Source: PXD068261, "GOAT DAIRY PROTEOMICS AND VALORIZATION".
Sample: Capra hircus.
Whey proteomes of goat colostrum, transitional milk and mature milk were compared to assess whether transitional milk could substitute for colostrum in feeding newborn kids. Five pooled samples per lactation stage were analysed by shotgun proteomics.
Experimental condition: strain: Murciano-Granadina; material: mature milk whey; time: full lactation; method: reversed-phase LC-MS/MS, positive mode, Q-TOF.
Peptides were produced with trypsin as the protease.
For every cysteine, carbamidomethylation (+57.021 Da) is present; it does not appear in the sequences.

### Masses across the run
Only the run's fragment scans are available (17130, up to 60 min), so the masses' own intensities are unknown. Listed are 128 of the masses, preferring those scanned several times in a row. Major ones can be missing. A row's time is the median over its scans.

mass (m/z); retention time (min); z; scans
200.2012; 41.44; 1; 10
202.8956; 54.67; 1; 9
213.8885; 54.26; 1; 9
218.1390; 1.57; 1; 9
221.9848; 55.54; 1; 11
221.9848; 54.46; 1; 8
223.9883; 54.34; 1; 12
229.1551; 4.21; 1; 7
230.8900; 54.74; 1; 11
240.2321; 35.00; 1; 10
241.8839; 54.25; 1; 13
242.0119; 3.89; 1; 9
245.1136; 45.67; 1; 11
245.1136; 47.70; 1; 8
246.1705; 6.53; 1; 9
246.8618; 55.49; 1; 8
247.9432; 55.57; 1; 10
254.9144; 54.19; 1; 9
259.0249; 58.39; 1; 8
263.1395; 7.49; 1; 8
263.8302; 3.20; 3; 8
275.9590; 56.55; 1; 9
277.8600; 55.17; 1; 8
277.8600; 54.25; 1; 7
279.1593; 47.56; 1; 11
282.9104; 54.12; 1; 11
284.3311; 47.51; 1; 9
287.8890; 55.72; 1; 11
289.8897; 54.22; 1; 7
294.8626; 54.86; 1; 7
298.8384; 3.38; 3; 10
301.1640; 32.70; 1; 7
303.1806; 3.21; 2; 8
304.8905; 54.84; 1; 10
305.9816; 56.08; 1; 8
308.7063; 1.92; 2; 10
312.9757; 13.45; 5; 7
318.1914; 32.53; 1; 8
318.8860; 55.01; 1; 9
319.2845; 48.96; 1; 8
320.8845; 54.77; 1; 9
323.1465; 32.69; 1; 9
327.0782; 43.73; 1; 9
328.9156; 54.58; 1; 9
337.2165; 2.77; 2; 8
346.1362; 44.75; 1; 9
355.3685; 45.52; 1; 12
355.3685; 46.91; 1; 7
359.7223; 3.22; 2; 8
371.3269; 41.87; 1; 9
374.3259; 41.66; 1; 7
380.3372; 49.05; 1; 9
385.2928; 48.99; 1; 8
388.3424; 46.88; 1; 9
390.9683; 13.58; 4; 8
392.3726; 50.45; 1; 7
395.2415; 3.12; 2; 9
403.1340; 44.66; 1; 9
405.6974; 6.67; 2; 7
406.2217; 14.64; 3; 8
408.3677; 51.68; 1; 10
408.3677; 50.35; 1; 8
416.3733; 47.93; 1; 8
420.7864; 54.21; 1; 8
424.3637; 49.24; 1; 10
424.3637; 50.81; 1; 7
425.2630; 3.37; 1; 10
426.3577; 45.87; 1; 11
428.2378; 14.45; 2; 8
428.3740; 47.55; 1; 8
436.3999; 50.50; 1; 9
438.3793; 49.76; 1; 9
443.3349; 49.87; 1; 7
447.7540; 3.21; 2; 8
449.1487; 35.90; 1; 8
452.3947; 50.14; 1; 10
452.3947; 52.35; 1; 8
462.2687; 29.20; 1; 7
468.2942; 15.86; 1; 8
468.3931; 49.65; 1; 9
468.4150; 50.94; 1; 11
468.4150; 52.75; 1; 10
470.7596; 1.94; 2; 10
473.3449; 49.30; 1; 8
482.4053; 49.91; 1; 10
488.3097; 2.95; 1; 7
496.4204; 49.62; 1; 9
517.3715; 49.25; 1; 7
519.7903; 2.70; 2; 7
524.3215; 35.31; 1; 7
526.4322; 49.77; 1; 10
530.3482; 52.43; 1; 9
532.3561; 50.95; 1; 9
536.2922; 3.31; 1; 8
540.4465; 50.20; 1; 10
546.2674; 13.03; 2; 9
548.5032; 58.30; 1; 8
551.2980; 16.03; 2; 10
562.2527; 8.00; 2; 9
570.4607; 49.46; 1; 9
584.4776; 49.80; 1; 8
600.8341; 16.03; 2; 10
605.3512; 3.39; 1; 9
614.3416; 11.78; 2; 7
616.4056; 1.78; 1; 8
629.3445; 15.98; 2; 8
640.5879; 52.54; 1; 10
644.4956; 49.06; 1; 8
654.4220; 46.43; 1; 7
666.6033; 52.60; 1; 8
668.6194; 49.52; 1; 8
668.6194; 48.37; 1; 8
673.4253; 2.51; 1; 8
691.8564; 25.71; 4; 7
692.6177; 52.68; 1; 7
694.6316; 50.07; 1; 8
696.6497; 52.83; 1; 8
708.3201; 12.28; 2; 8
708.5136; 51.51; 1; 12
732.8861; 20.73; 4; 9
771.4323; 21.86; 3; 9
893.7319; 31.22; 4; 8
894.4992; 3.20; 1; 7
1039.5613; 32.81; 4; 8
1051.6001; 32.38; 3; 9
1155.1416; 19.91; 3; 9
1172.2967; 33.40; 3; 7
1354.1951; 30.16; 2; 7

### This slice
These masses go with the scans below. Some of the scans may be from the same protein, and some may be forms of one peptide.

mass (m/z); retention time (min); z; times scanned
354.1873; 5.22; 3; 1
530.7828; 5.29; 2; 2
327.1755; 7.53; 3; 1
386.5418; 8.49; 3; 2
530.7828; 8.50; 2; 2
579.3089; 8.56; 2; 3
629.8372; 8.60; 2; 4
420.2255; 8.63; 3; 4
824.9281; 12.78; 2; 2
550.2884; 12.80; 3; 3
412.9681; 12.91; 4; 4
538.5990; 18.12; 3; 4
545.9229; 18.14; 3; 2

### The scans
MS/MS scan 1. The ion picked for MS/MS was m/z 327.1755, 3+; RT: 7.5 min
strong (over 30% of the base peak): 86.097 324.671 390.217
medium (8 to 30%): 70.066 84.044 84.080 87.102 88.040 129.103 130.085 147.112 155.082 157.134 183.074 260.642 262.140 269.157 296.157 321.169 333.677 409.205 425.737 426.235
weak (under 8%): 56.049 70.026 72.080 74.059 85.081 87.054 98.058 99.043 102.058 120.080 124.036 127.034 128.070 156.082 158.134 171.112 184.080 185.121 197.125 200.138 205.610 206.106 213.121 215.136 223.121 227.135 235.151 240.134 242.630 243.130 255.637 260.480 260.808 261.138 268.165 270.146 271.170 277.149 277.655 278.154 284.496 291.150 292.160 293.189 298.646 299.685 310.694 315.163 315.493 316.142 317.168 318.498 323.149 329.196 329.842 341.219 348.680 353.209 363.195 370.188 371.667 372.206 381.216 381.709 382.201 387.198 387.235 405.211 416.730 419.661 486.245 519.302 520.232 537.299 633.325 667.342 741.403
Identified fragments: y1 (147.112) | y1++ (74.059) | y2 (262.140) | y3 (409.205) | y4 (537.299) | y4++ (269.157) | y5++ (333.677) | y6++ (390.217) | y6+++ (260.480) | y7++ (425.737) | y1-H2O (129.103) | y1-NH3 (130.085) | y4-H2O (519.302) | y4-NH3++ (260.642) | y5-H2O++ (324.671) | y6-H2O++ (381.216) | y6-NH3++ (381.709) | y7-H2O++ (416.730) | b2-H2O (183.074) | b3-H2O (296.157) | b5-H2O++ (277.149) | precursor-H2O+++ (321.169) | internal EKF (405.211) | imm E-H2O (84.044) | imm K-NH3 (84.080) | imm L/I (86.097) | imm D (88.040) | imm F (120.080) | imm L/I isotope (87.102)
Best match: EALEKFDK (prob. 0.99)
Protein: Beta-lactoglobulin (LGB, P02756)

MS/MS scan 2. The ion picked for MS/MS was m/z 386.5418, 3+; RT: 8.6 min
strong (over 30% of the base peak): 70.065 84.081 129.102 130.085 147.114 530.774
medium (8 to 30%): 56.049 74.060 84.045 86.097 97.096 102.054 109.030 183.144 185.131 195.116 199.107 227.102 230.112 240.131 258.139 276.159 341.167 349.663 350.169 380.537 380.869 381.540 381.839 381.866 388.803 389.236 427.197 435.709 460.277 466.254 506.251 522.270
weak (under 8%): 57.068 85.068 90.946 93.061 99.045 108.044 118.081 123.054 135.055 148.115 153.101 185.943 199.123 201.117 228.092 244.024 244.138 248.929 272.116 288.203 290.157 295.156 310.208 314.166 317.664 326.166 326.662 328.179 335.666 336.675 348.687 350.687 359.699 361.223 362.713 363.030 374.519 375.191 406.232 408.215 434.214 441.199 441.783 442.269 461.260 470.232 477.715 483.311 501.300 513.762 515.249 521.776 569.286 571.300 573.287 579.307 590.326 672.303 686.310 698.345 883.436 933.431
Identified fragments: y1 (147.114) | y1++ (74.060) | y2 (276.159) | y3 (389.236) | y4 (460.277) | y8++ (466.254) | y9++ (530.774) | b2 (227.102) | b3 (326.166) | b4 (441.199) | b5 (569.286) | b6 (698.345) | b9++ (506.251) | y1-H2O (129.102) | y1-NH3 (130.085) | y4-H2O (442.269) | y5-H2O (571.300) | y7-NH3++ (408.215) | y9-H2O++ (521.776) | y9-NH3++ (522.270) | a2 (199.107) | precursor-H2O+++ (380.537) | precursor-NH3+++ (380.869) | precursor++ (579.307) | imm P (70.065) | imm E-H2O (84.045) | imm K-NH3 (84.081) | imm L/I (86.097) | imm E (102.054) | y1 isotope (148.115)
Best match: PEVDKEALEK (prob. 0.99)
Protein: Beta-lactoglobulin (LGB, P02756)

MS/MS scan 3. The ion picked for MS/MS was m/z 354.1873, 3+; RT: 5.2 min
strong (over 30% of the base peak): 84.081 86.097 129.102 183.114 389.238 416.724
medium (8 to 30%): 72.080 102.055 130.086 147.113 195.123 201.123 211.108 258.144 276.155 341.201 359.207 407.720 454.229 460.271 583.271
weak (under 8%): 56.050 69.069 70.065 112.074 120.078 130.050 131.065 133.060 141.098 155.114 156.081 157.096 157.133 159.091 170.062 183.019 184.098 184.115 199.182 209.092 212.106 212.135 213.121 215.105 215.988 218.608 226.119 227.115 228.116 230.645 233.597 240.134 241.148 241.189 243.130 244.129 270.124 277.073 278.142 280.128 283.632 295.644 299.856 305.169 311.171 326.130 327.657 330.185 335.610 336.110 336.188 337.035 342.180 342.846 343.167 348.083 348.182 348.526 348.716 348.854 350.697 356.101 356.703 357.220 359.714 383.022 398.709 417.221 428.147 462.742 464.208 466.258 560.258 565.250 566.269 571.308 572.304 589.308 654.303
Compared with scan 2, this peptide measures about 97.06 Da lighter. The peaks in common include that scan's y1, y2, y3, y4 and y8++.
Identified fragments: y1 (147.113) | y2 (276.155) | y3 (389.238) | y3++ (195.123) | y4 (460.271) | y4++ (230.645) | y5 (589.308) | y6++ (359.207) | y7++ (416.724) | y8++ (466.258) | y1-H2O (129.102) | y1-NH3 (130.086) | y2-H2O (258.144) | y5-H2O (571.308) | y6-NH3++ (350.697) | y7-H2O++ (407.720) | b2-H2O (211.108) | b3-H2O (326.130) | b4-H2O (454.229) | b5-H2O (583.271) | b6-H2O (654.303) | b6-H2O++ (327.657) | a1 (102.055) | a2 (201.123) | precursor-H2O+++ (348.182) | internal DK (244.129) | imm V (72.080) | imm K-NH3 (84.081) | imm L/I (86.097)
Best match: EVDKEALEK (prob. 0.90)
Protein: Beta-lactoglobulin (LGB, P02756)

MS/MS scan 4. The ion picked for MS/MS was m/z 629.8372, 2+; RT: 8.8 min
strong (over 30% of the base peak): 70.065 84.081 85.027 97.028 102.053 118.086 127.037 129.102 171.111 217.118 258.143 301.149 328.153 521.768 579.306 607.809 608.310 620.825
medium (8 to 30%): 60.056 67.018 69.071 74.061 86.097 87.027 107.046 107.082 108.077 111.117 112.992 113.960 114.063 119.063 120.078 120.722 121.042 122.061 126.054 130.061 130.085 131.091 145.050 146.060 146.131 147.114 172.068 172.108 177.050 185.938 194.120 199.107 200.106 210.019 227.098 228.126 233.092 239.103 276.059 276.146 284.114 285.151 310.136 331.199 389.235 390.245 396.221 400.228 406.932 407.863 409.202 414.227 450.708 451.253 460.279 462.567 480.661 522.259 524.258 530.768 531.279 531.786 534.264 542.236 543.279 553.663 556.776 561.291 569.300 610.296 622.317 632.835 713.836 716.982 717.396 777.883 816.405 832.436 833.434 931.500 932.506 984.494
Compared with scan 2, this peptide measures about 101.06 Da heavier. Recurring here: scan 2's y1, y3 and y4. Shifted by that mass, divided by the ion's charge: scan 2's b2 to 328.153 (b3 here), b9++ to 556.776 (b10++ here).
Identified fragments: y1 (147.114) | y3 (389.235) | y4 (460.279) | y7 (832.436) | y8 (931.500) | y10++ (579.306) | b2 (199.107) | b3 (328.153) | b5 (542.236) | b10++ (556.776) | y1-H2O (129.102) | y1-NH3 (130.085) | y2-H2O (258.143) | y9-H2O++ (521.768) | y9-NH3++ (522.259) | b3-H2O (310.136) | b4-H2O (409.202) | a1 (74.061) | a2 (171.111) | precursor-H2O++ (620.825) | imm P (70.065) | imm K-NH3 (84.081) | imm L/I (86.097) | y7 isotope (833.434) | y8 isotope (932.506)
Best match: TPEVDKEALEK (prob. 0.98)
Protein: Beta-lactoglobulin (LGB, P02756)

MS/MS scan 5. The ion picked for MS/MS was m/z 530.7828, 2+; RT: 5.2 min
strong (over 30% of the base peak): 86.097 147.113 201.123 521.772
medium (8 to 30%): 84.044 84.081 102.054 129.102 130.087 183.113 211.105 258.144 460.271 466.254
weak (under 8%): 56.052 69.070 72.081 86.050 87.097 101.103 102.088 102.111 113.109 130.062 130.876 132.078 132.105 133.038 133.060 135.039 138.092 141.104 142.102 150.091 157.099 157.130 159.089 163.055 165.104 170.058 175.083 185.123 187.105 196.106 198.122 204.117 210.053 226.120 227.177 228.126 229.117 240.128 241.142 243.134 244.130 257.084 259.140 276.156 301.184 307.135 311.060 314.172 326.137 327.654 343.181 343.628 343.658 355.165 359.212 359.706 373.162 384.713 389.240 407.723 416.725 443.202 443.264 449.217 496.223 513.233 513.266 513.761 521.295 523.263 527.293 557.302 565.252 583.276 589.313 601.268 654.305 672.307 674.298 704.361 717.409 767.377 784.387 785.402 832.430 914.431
Same neutral mass as scan 3, at another charge and at about the same time. Shared peaks include that scan's y1, y2, y3, y4, y5, y6++, y7++ and y8++.
Identified fragments: y1 (147.113) | y2 (276.156) | y3 (389.240) | y4 (460.271) | y5 (589.313) | y6 (717.409) | y6++ (359.212) | y7 (832.430) | y7++ (416.725) | y8++ (466.254) | b2 (229.117) | b5 (601.268) | b6 (672.307) | b7 (785.402) | b8 (914.431) | y1-H2O (129.102) | y1-NH3 (130.087) | y2-H2O (258.144) | y7-H2O++ (407.723) | b2-H2O (211.105) | b3-H2O (326.137) | b5-H2O (583.276) | b6-H2O (654.305) | b6-H2O++ (327.654) | b7-H2O (767.377) | b8-NH3++ (449.217) | a1 (102.054) | a2 (201.123) | precursor-H2O++ (521.772) | internal LE (243.134) | imm V (72.081) | imm E-H2O (84.044) | imm K-NH3 (84.081) | imm L/I (86.097)
Best match: EVDKEALEK (prob. 0.99)
Protein: Beta-lactoglobulin (LGB, P02756)

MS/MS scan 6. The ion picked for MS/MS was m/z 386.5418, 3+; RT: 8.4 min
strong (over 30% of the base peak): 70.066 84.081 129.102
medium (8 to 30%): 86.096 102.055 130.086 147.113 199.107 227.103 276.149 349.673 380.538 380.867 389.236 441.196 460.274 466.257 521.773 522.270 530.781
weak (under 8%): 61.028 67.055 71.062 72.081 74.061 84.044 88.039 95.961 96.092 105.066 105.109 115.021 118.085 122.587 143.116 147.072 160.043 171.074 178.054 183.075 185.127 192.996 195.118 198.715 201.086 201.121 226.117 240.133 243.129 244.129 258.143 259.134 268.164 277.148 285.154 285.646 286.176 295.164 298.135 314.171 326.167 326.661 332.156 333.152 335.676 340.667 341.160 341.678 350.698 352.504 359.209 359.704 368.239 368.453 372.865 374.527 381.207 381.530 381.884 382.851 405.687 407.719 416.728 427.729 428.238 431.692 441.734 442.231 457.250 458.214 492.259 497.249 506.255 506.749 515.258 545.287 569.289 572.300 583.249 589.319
The same precursor as scan 2 and at about the same time. Recurring here: scan 2's b5, b9++, y1, y1++, y3, y4, y8++ and y9++.
Identified fragments: y1 (147.113) | y1++ (74.061) | y3 (389.236) | y4 (460.274) | y5 (589.319) | y5++ (295.164) | y6++ (359.209) | y7++ (416.728) | y8++ (466.257) | y9++ (530.781) | b2 (227.103) | b3 (326.167) | b4 (441.196) | b5 (569.289) | b5++ (285.154) | b6++ (349.673) | b8++ (441.734) | b9++ (506.255) | y1-H2O (129.102) | y1-NH3 (130.086) | y2-H2O (258.143) | y2-NH3 (259.134) | y5-NH3 (572.300) | y6-NH3++ (350.698) | y7-H2O++ (407.719) | y8-H2O++ (457.250) | y9-H2O++ (521.773) | y9-NH3++ (522.270) | b5-H2O++ (276.149) | b6-H2O++ (340.667) | b6-NH3++ (341.160) | b9-H2O++ (497.249) | a2 (199.107) | precursor-H2O+++ (380.538) | precursor-NH3+++ (380.867) | internal EA-H2O (183.075) | internal AL (185.127) | internal EA (201.086) | internal DK (244.129) | internal EAL (314.171) | imm P (70.066) | imm V (72.081) | imm E-H2O (84.044) | imm K-NH3 (84.081) | imm L/I (86.096) | imm D (88.039) | imm E (102.055)
Best match: PEVDKEALEK (prob. 0.99)
Protein: Beta-lactoglobulin (LGB, P02756)

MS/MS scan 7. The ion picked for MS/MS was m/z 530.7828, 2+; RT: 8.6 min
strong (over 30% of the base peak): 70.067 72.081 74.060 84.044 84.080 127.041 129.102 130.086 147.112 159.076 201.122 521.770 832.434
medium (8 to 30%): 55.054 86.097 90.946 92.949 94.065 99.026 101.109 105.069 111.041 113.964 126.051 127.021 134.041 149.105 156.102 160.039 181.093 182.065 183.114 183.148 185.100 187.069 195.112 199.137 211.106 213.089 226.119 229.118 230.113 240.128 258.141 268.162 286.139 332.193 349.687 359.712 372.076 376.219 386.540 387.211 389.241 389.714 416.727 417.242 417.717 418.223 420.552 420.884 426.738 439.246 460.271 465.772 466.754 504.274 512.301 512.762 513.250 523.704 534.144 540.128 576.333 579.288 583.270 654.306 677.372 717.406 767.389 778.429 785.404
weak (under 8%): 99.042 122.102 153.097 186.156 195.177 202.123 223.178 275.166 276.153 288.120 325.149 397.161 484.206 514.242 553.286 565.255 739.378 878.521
The same precursor as scan 5, but 3 min later. Recurring here: that scan's b7, y1, y2, y3, y4, y6, y7 and y7++.
Identified fragments: y1 (147.112) | y2 (276.153) | y3 (389.241) | y4 (460.271) | y6 (717.406) | y7 (832.434) | y7++ (416.727) | b2 (229.118) | b7 (785.404) | y1-H2O (129.102) | y1-NH3 (130.086) | y2-H2O (258.141) | b2-H2O (211.106) | b5-H2O (583.270) | b6-H2O (654.306) | b7-H2O (767.389) | a2 (201.122) | precursor-H2O++ (521.770) | imm V (72.081) | imm E-H2O (84.044) | imm K-NH3 (84.080) | imm L/I (86.097)
Best match: EVDKEALEK (prob. 0.99)
Protein: Beta-lactoglobulin (LGB, P02756)

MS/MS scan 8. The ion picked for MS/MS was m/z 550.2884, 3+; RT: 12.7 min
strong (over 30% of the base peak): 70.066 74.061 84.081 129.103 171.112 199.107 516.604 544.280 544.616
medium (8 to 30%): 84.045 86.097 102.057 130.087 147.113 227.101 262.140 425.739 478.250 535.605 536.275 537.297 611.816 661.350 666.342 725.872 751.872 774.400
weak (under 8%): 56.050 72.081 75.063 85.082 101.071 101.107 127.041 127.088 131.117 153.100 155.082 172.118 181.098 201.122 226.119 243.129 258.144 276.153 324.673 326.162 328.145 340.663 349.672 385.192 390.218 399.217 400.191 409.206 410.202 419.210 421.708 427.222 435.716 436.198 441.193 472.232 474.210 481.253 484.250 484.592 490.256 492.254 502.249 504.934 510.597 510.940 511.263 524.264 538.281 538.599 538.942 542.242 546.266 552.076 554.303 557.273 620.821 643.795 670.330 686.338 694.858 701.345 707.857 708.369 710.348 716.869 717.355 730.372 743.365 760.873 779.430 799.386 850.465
Against scan 4, this peptide measures about 390.18 Da heavier. Recurring here: that scan's b2, b3, b5 and y1. Shifted by that mass, divided by the ion's charge: scan 4's b10++ to 751.872 (b13++ here), y3 to 779.430 (y6 here), y4 to 850.465 (y7 here), y10++ to 774.400 (y13++ here).
Identified fragments: y1 (147.113) | y1++ (74.061) | y2 (262.140) | y3 (409.206) | y4 (537.297) | y5 (666.342) | y6 (779.430) | y6++ (390.218) | y7 (850.465) | y7++ (425.739) | y8++ (490.256) | y9++ (554.303) | y10++ (611.816) | y11++ (661.350) | y12++ (725.872) | y12+++ (484.250) | y13++ (774.400) | y13+++ (516.604) | b2 (199.107) | b3 (328.145) | b4 (427.222) | b5 (542.242) | b6 (670.330) | b7 (799.386) | b7++ (400.191) | b8++ (435.716) | b9++ (492.254) | b11++ (620.821) | b13++ (751.872) | y1-H2O (129.103) | y1-NH3 (130.087) | y5-H2O++ (324.673) | y8-H2O++ (481.253) | y12-H2O++ (716.869) | y12-NH3++ (717.355) | b2-H2O (181.098) | b13-NH3++ (743.365) | a2 (171.112) | precursor-H2O+++ (544.280) | precursor-NH3+++ (544.616) | internal PE (227.101) | internal KE (258.144) | internal PEVD (441.193) | imm P (70.066) | imm V (72.081) | imm E-H2O (84.045) | imm K-NH3 (84.081) | imm L/I (86.097) | imm K (101.107) | a2 isotope (172.118)
Best match: TPEVDKEALEKFDK (prob. 0.99)
Protein: Beta-lactoglobulin (LGB, P02756)

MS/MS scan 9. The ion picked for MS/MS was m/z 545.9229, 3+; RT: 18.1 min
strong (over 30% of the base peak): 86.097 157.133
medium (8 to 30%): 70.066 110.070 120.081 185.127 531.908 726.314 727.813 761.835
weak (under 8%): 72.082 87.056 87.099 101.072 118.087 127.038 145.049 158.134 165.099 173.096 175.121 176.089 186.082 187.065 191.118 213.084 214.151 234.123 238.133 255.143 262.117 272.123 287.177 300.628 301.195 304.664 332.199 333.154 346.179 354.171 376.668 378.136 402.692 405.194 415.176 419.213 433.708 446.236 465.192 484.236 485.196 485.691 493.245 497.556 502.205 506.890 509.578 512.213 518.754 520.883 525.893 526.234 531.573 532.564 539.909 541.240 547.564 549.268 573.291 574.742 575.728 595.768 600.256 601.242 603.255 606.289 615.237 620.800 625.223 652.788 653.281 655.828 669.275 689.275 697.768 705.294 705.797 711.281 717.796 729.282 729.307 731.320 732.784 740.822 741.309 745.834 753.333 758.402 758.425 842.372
Identified fragments: none
Best match: no reliable match

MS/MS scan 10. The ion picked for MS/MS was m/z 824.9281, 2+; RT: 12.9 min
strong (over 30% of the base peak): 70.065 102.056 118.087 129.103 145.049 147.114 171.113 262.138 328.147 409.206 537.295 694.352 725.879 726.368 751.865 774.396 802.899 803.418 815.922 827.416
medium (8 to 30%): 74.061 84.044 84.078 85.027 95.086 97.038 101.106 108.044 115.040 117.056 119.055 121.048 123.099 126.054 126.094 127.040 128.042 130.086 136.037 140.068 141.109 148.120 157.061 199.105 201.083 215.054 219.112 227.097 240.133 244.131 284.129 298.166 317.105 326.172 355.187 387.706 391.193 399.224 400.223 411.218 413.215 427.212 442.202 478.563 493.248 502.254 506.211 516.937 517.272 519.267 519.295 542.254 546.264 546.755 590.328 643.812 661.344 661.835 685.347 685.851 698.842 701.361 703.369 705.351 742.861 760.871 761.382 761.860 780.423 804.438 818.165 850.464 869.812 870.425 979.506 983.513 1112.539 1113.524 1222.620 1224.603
Same neutral mass as scan 8, in a different charge state and at about the same time. Recurring here: scan 8's y1, y2, y3, y4, y7, y11++, y12++ and y13++.
Identified fragments: y1 (147.114) | y2 (262.138) | y3 (409.206) | y4 (537.295) | y7 (850.464) | y8 (979.506) | y10 (1222.620) | y11++ (661.344) | y12++ (725.879) | y13++ (774.396) | b2 (199.105) | b3 (328.147) | b4 (427.212) | b5 (542.254) | b8 (870.425) | b9 (983.513) | b10 (1112.539) | b12++ (694.352) | b13++ (751.865) | y1-H2O (129.103) | y1-NH3 (130.086) | y2-H2O (244.131) | y3-H2O (391.193) | y4-H2O (519.295) | b12-H2O++ (685.347) | b12-NH3++ (685.851) | b13-H2O++ (742.861) | a1 (74.061) | a2 (171.113) | a4 (399.224) | precursor-H2O++ (815.922) | imm P (70.065) | imm E-H2O (84.044) | imm K (101.106) | imm E (102.056)
Best match: TPEVDKEALEKFDK (prob. 0.99)
Protein: Beta-lactoglobulin (LGB, P02756)

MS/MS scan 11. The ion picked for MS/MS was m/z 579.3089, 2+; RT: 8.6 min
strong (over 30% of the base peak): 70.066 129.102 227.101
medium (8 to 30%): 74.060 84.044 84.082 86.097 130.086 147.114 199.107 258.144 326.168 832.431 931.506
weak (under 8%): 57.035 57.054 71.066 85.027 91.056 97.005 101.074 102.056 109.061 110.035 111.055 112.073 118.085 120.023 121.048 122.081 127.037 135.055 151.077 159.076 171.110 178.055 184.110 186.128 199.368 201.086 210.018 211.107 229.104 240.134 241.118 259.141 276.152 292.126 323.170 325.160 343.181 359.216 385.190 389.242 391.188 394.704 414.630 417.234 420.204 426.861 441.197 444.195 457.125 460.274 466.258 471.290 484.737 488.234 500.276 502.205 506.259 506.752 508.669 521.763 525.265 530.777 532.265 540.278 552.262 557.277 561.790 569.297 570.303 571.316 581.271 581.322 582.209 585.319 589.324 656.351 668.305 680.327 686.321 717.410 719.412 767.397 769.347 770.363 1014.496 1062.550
Same neutral mass as scan 2, in a different charge state and at about the same time. Recurring here: that scan's b5, b9++, y1, y2, y3, y4, y8++ and y9++.
Identified fragments: y1 (147.114) | y2 (276.152) | y3 (389.242) | y4 (460.274) | y5 (589.324) | y6 (717.410) | y6++ (359.216) | y7 (832.431) | y8 (931.506) | y8++ (466.258) | y9++ (530.777) | b2 (227.101) | b3 (326.168) | b4 (441.197) | b5 (569.297) | b7++ (385.190) | b9++ (506.259) | y1-H2O (129.102) | y1-NH3 (130.086) | y2-H2O (258.144) | y5-H2O (571.316) | b5-NH3 (552.262) | b6-H2O (680.327) | a2 (199.107) | precursor-H2O++ (570.303) | internal EA (201.086) | imm P (70.066) | imm E-H2O (84.044) | imm K-NH3 (84.082) | imm L/I (86.097) | imm E (102.056)
Best match: PEVDKEALEK (prob. 0.99)
Protein: Beta-lactoglobulin (LGB, P02756)

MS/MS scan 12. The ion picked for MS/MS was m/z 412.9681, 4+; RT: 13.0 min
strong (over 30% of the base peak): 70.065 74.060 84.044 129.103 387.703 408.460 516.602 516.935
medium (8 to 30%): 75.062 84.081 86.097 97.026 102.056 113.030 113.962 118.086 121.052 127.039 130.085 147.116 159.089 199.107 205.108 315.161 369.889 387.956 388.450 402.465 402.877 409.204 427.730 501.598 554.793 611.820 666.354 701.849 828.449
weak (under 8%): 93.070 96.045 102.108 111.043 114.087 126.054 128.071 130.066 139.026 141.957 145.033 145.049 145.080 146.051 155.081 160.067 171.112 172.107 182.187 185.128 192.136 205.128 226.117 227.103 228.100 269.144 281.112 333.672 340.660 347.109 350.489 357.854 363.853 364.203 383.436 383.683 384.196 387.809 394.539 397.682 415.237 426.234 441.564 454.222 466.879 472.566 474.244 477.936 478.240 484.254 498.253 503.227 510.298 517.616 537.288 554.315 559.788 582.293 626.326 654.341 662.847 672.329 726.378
The same neutral mass as scan 8, at another charge and at about the same time. Recurring here: scan 8's y1, y1++, y3, y5, y9++, y10++, y12+++ and y13+++.
Identified fragments: y1 (147.116) | y1++ (74.060) | y3 (409.204) | y3++ (205.108) | y5 (666.354) | y5++ (333.672) | y9++ (554.315) | y10++ (611.820) | y12+++ (484.254) | y13+++ (516.602) | y13++++ (387.703) | b2 (199.107) | y1-H2O (129.103) | y1-NH3 (130.085) | a2 (171.112) | precursor-H2O++++ (408.460) | imm P (70.065) | imm E-H2O (84.044) | imm K-NH3 (84.081) | imm L/I (86.097) | imm E (102.056) | y13++++ isotope (387.956) | y13+++ isotope (516.935)
Best match: TPEVDKEALEKFDK (prob. 0.90)
Protein: Beta-lactoglobulin (LGB, P02756)

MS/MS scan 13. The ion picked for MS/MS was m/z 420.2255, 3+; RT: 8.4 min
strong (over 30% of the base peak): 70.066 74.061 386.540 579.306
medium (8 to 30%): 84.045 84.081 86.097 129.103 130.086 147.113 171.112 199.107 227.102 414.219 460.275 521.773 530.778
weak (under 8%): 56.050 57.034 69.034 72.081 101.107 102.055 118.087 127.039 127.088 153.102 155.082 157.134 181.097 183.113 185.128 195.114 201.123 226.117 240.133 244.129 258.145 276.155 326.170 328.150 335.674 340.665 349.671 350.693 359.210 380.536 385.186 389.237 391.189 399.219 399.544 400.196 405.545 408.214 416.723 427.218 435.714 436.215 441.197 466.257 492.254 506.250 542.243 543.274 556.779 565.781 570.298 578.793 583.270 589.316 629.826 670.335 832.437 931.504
The same neutral mass as scan 4, in a different charge state and at about the same time. The peaks in common include that scan's b5, b10++, y1, y3, y4, y7, y8 and y10++.
Identified fragments: y1 (147.113) | y1++ (74.061) | y2 (276.155) | y3 (389.237) | y4 (460.275) | y5 (589.316) | y6++ (359.210) | y7 (832.437) | y7++ (416.723) | y8 (931.504) | y8++ (466.257) | y9++ (530.778) | y10++ (579.306) | y10+++ (386.540) | b2 (199.107) | b3 (328.150) | b4 (427.218) | b5 (542.243) | b6 (670.335) | b6++ (335.674) | b7++ (400.196) | b8++ (435.714) | b9++ (492.254) | b10++ (556.779) | y1-H2O (129.103) | y1-NH3 (130.086) | y2-H2O (258.145) | y6-NH3++ (350.693) | y7-NH3++ (408.214) | y9-H2O++ (521.773) | y10-H2O++ (570.298) | b2-H2O (181.097) | b7-H2O++ (391.189) | a2 (171.112) | precursor-H2O+++ (414.219) | precursor++ (629.826) | internal AL-CO (157.134) | internal AL (185.128) | internal PE (227.102) | internal DK (244.129) | internal PEV (326.170) | internal PEVD (441.197) | imm P (70.066) | imm V (72.081) | imm E-H2O (84.045) | imm K-NH3 (84.081) | imm L/I (86.097) | imm K (101.107) | imm E (102.055) | b8++ isotope (436.215)
Best match: TPEVDKEALEK (prob. 0.99)
Protein: Beta-lactoglobulin (LGB, P02756)

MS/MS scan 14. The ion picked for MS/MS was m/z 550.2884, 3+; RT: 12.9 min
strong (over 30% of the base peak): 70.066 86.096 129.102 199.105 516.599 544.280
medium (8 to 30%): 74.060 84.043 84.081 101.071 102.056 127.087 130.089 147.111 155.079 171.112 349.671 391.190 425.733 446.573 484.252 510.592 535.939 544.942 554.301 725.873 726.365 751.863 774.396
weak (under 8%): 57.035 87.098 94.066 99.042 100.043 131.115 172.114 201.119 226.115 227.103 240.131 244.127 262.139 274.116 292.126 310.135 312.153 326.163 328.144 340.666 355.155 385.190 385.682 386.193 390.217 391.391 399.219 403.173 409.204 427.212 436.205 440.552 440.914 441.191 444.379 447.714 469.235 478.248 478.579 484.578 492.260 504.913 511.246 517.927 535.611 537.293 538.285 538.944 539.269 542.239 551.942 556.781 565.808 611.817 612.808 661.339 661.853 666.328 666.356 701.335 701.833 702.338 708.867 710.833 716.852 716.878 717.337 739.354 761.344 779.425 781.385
The same precursor as scan 8 and at about the same time. The peaks in common include scan 8's y7++, y9++, y10++, y11++, y12++, y12+++, y13++ and y13+++.
Identified fragments: y1 (147.111) | y1++ (74.060) | y2 (262.139) | y3 (409.204) | y4 (537.293) | y5 (666.356) | y6 (779.425) | y6++ (390.217) | y7++ (425.733) | y9++ (554.301) | y10++ (611.817) | y11++ (661.339) | y12++ (725.873) | y12+++ (484.252) | y13++ (774.396) | y13+++ (516.599) | b2 (199.105) | b3 (328.144) | b4 (427.212) | b5 (542.239) | b9++ (492.260) | b10++ (556.781) | b13++ (751.863) | y1-H2O (129.102) | y2-H2O (244.127) | y12-H2O++ (716.878) | b3-H2O (310.135) | b7-H2O (781.385) | b7-H2O++ (391.190) | a2 (171.112) | a4 (399.219) | precursor-H2O+++ (544.280) | internal PE (227.103) | imm P (70.066) | imm E-H2O (84.043) | imm K-NH3 (84.081) | imm L/I (86.096) | a2 isotope (172.114)
Best match: TPEVDKEALEKFDK (prob. 0.99)
Protein: Beta-lactoglobulin (LGB, P02756)

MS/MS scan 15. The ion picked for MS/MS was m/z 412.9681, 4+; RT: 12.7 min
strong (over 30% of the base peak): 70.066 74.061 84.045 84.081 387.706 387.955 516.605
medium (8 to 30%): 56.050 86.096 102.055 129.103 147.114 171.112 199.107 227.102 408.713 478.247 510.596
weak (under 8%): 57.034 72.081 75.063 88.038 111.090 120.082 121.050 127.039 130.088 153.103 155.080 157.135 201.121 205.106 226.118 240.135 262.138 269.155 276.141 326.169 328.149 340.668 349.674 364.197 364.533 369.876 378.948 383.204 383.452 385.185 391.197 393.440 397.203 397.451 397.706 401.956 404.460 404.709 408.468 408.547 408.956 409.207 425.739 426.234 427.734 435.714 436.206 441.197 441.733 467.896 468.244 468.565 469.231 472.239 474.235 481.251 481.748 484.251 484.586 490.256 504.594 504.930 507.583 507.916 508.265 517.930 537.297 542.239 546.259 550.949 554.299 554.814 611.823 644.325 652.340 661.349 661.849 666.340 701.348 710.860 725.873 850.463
Same precursor as scan 12 and at about the same time. The peaks in common include scan 12's y1++, y3, y3++, y5, y10++, y12+++, y13+++ and y13++++.
Identified fragments: y1 (147.114) | y1++ (74.061) | y2 (262.138) | y3 (409.207) | y3++ (205.106) | y4 (537.297) | y4++ (269.155) | y5 (666.340) | y7 (850.463) | y7++ (425.739) | y8++ (490.256) | y9++ (554.299) | y9+++ (369.876) | y10++ (611.823) | y11++ (661.349) | y12++ (725.873) | y12+++ (484.251) | y13+++ (516.605) | y13++++ (387.706) | b2 (199.107) | b3 (328.149) | b5 (542.239) | b8++ (435.714) | y1-H2O (129.103) | y1-NH3 (130.088) | y3-H2O (391.197) | y8-H2O++ (481.251) | y8-NH3++ (481.748) | b6-H2O (652.340) | a2 (171.112) | precursor-H2O++++ (408.468) | precursor-NH3++++ (408.713) | internal PE (227.102) | internal PEV (326.169) | internal PEVD (441.197) | internal EVDK (472.239) | imm P (70.066) | imm V (72.081) | imm E-H2O (84.045) | imm K-NH3 (84.081) | imm L/I (86.096) | imm D (88.038) | imm E (102.055) | imm F (120.082) | y13++++ isotope (387.955) | y12+++ isotope (484.586) | y11++ isotope (661.849)
Best match: TPEVDKEALEKFDK (prob. 0.99)
Protein: Beta-lactoglobulin (LGB, P02756)

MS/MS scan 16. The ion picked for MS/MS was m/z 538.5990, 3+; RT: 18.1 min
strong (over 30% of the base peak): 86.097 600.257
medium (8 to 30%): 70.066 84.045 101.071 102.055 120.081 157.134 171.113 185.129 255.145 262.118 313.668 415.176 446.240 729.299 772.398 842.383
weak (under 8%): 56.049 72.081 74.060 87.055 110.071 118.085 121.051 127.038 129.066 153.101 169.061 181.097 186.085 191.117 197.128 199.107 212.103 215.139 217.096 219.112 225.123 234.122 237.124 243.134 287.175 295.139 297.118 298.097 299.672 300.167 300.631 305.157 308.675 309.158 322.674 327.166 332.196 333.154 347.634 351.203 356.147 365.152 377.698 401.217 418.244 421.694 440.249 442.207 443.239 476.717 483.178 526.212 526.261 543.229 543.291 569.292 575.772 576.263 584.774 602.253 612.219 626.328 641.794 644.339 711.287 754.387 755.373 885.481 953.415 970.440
Identified fragments: y1 (118.085) | y2 (255.145) | y3 (415.176) | y4 (543.229) | y5 (600.257) | y5++ (300.631) | y6 (729.299) | y6++ (365.152) | y7 (842.383) | y7++ (421.694) | y8 (970.440) | y10++ (584.774) | y11++ (641.794) | b2 (185.129) | b3 (332.196) | b4 (446.240) | b5 (543.291) | b6 (644.339) | b7 (772.398) | b8 (885.481) | y4-NH3 (526.212) | y6-H2O (711.287) | y6-H2O++ (356.147) | y8-NH3 (953.415) | y8-H2O++ (476.717) | y10-H2O++ (575.772) | y10-NH3++ (576.263) | b5-NH3 (526.261) | b6-H2O (626.328) | b7-H2O (754.387) | b7-NH3 (755.373) | a2 (157.134) | a4 (418.244) | internal PT-CO (171.113) | internal PT-H2O (181.097) | internal GQ (186.085) | internal AF-CO (191.117) | internal PT (199.107) | internal NP (212.103) | internal LE-CO (215.139) | internal AF (219.112) | internal LE-H2O (225.123) | internal FN-CO (234.122) | internal LE (243.134) | internal FN (262.118) | internal CH (298.097) | internal PTQ-H2O (309.158) | internal PTQ (327.166) | internal AFN (333.154) | internal PTQL (440.249) | internal GQCH (483.178) | internal PTQLE (569.292) | imm P (70.066) | imm V (72.081) | imm T (74.060) | imm E-H2O (84.045) | imm L/I (86.097) | imm N (87.055) | imm Q (101.071) | imm E (102.055) | imm H (110.071) | imm F (120.081)
Best match: LAFNPTQLEGQCHV (prob. 0.99)
Protein: Beta-lactoglobulin (LGB, P02756)

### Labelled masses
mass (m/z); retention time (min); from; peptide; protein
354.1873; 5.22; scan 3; EVDKEALEK; LGB
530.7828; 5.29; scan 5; EVDKEALEK; LGB
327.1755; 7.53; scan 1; EALEKFDK; LGB
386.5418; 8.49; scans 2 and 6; PEVDKEALEK; LGB
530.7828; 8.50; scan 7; EVDKEALEK; LGB
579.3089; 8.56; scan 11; PEVDKEALEK; LGB
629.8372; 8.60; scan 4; TPEVDKEALEK; LGB
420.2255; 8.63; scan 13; TPEVDKEALEK; LGB
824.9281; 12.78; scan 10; TPEVDKEALEKFDK; LGB
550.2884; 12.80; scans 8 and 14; TPEVDKEALEKFDK; LGB
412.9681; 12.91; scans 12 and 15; TPEVDKEALEKFDK; LGB
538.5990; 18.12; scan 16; LAFNPTQLEGQCHV; LGB
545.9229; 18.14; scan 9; unknown; -

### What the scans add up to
- Scans 1, 2, 3, 4, 5, 6, 7, 8, 10, 11, 12, 13, 14, 15 and 16: 6 peptides of Beta-lactoglobulin (LGB, P02756). These scans cover residues 143-156 and 167-180 of its 180 residues.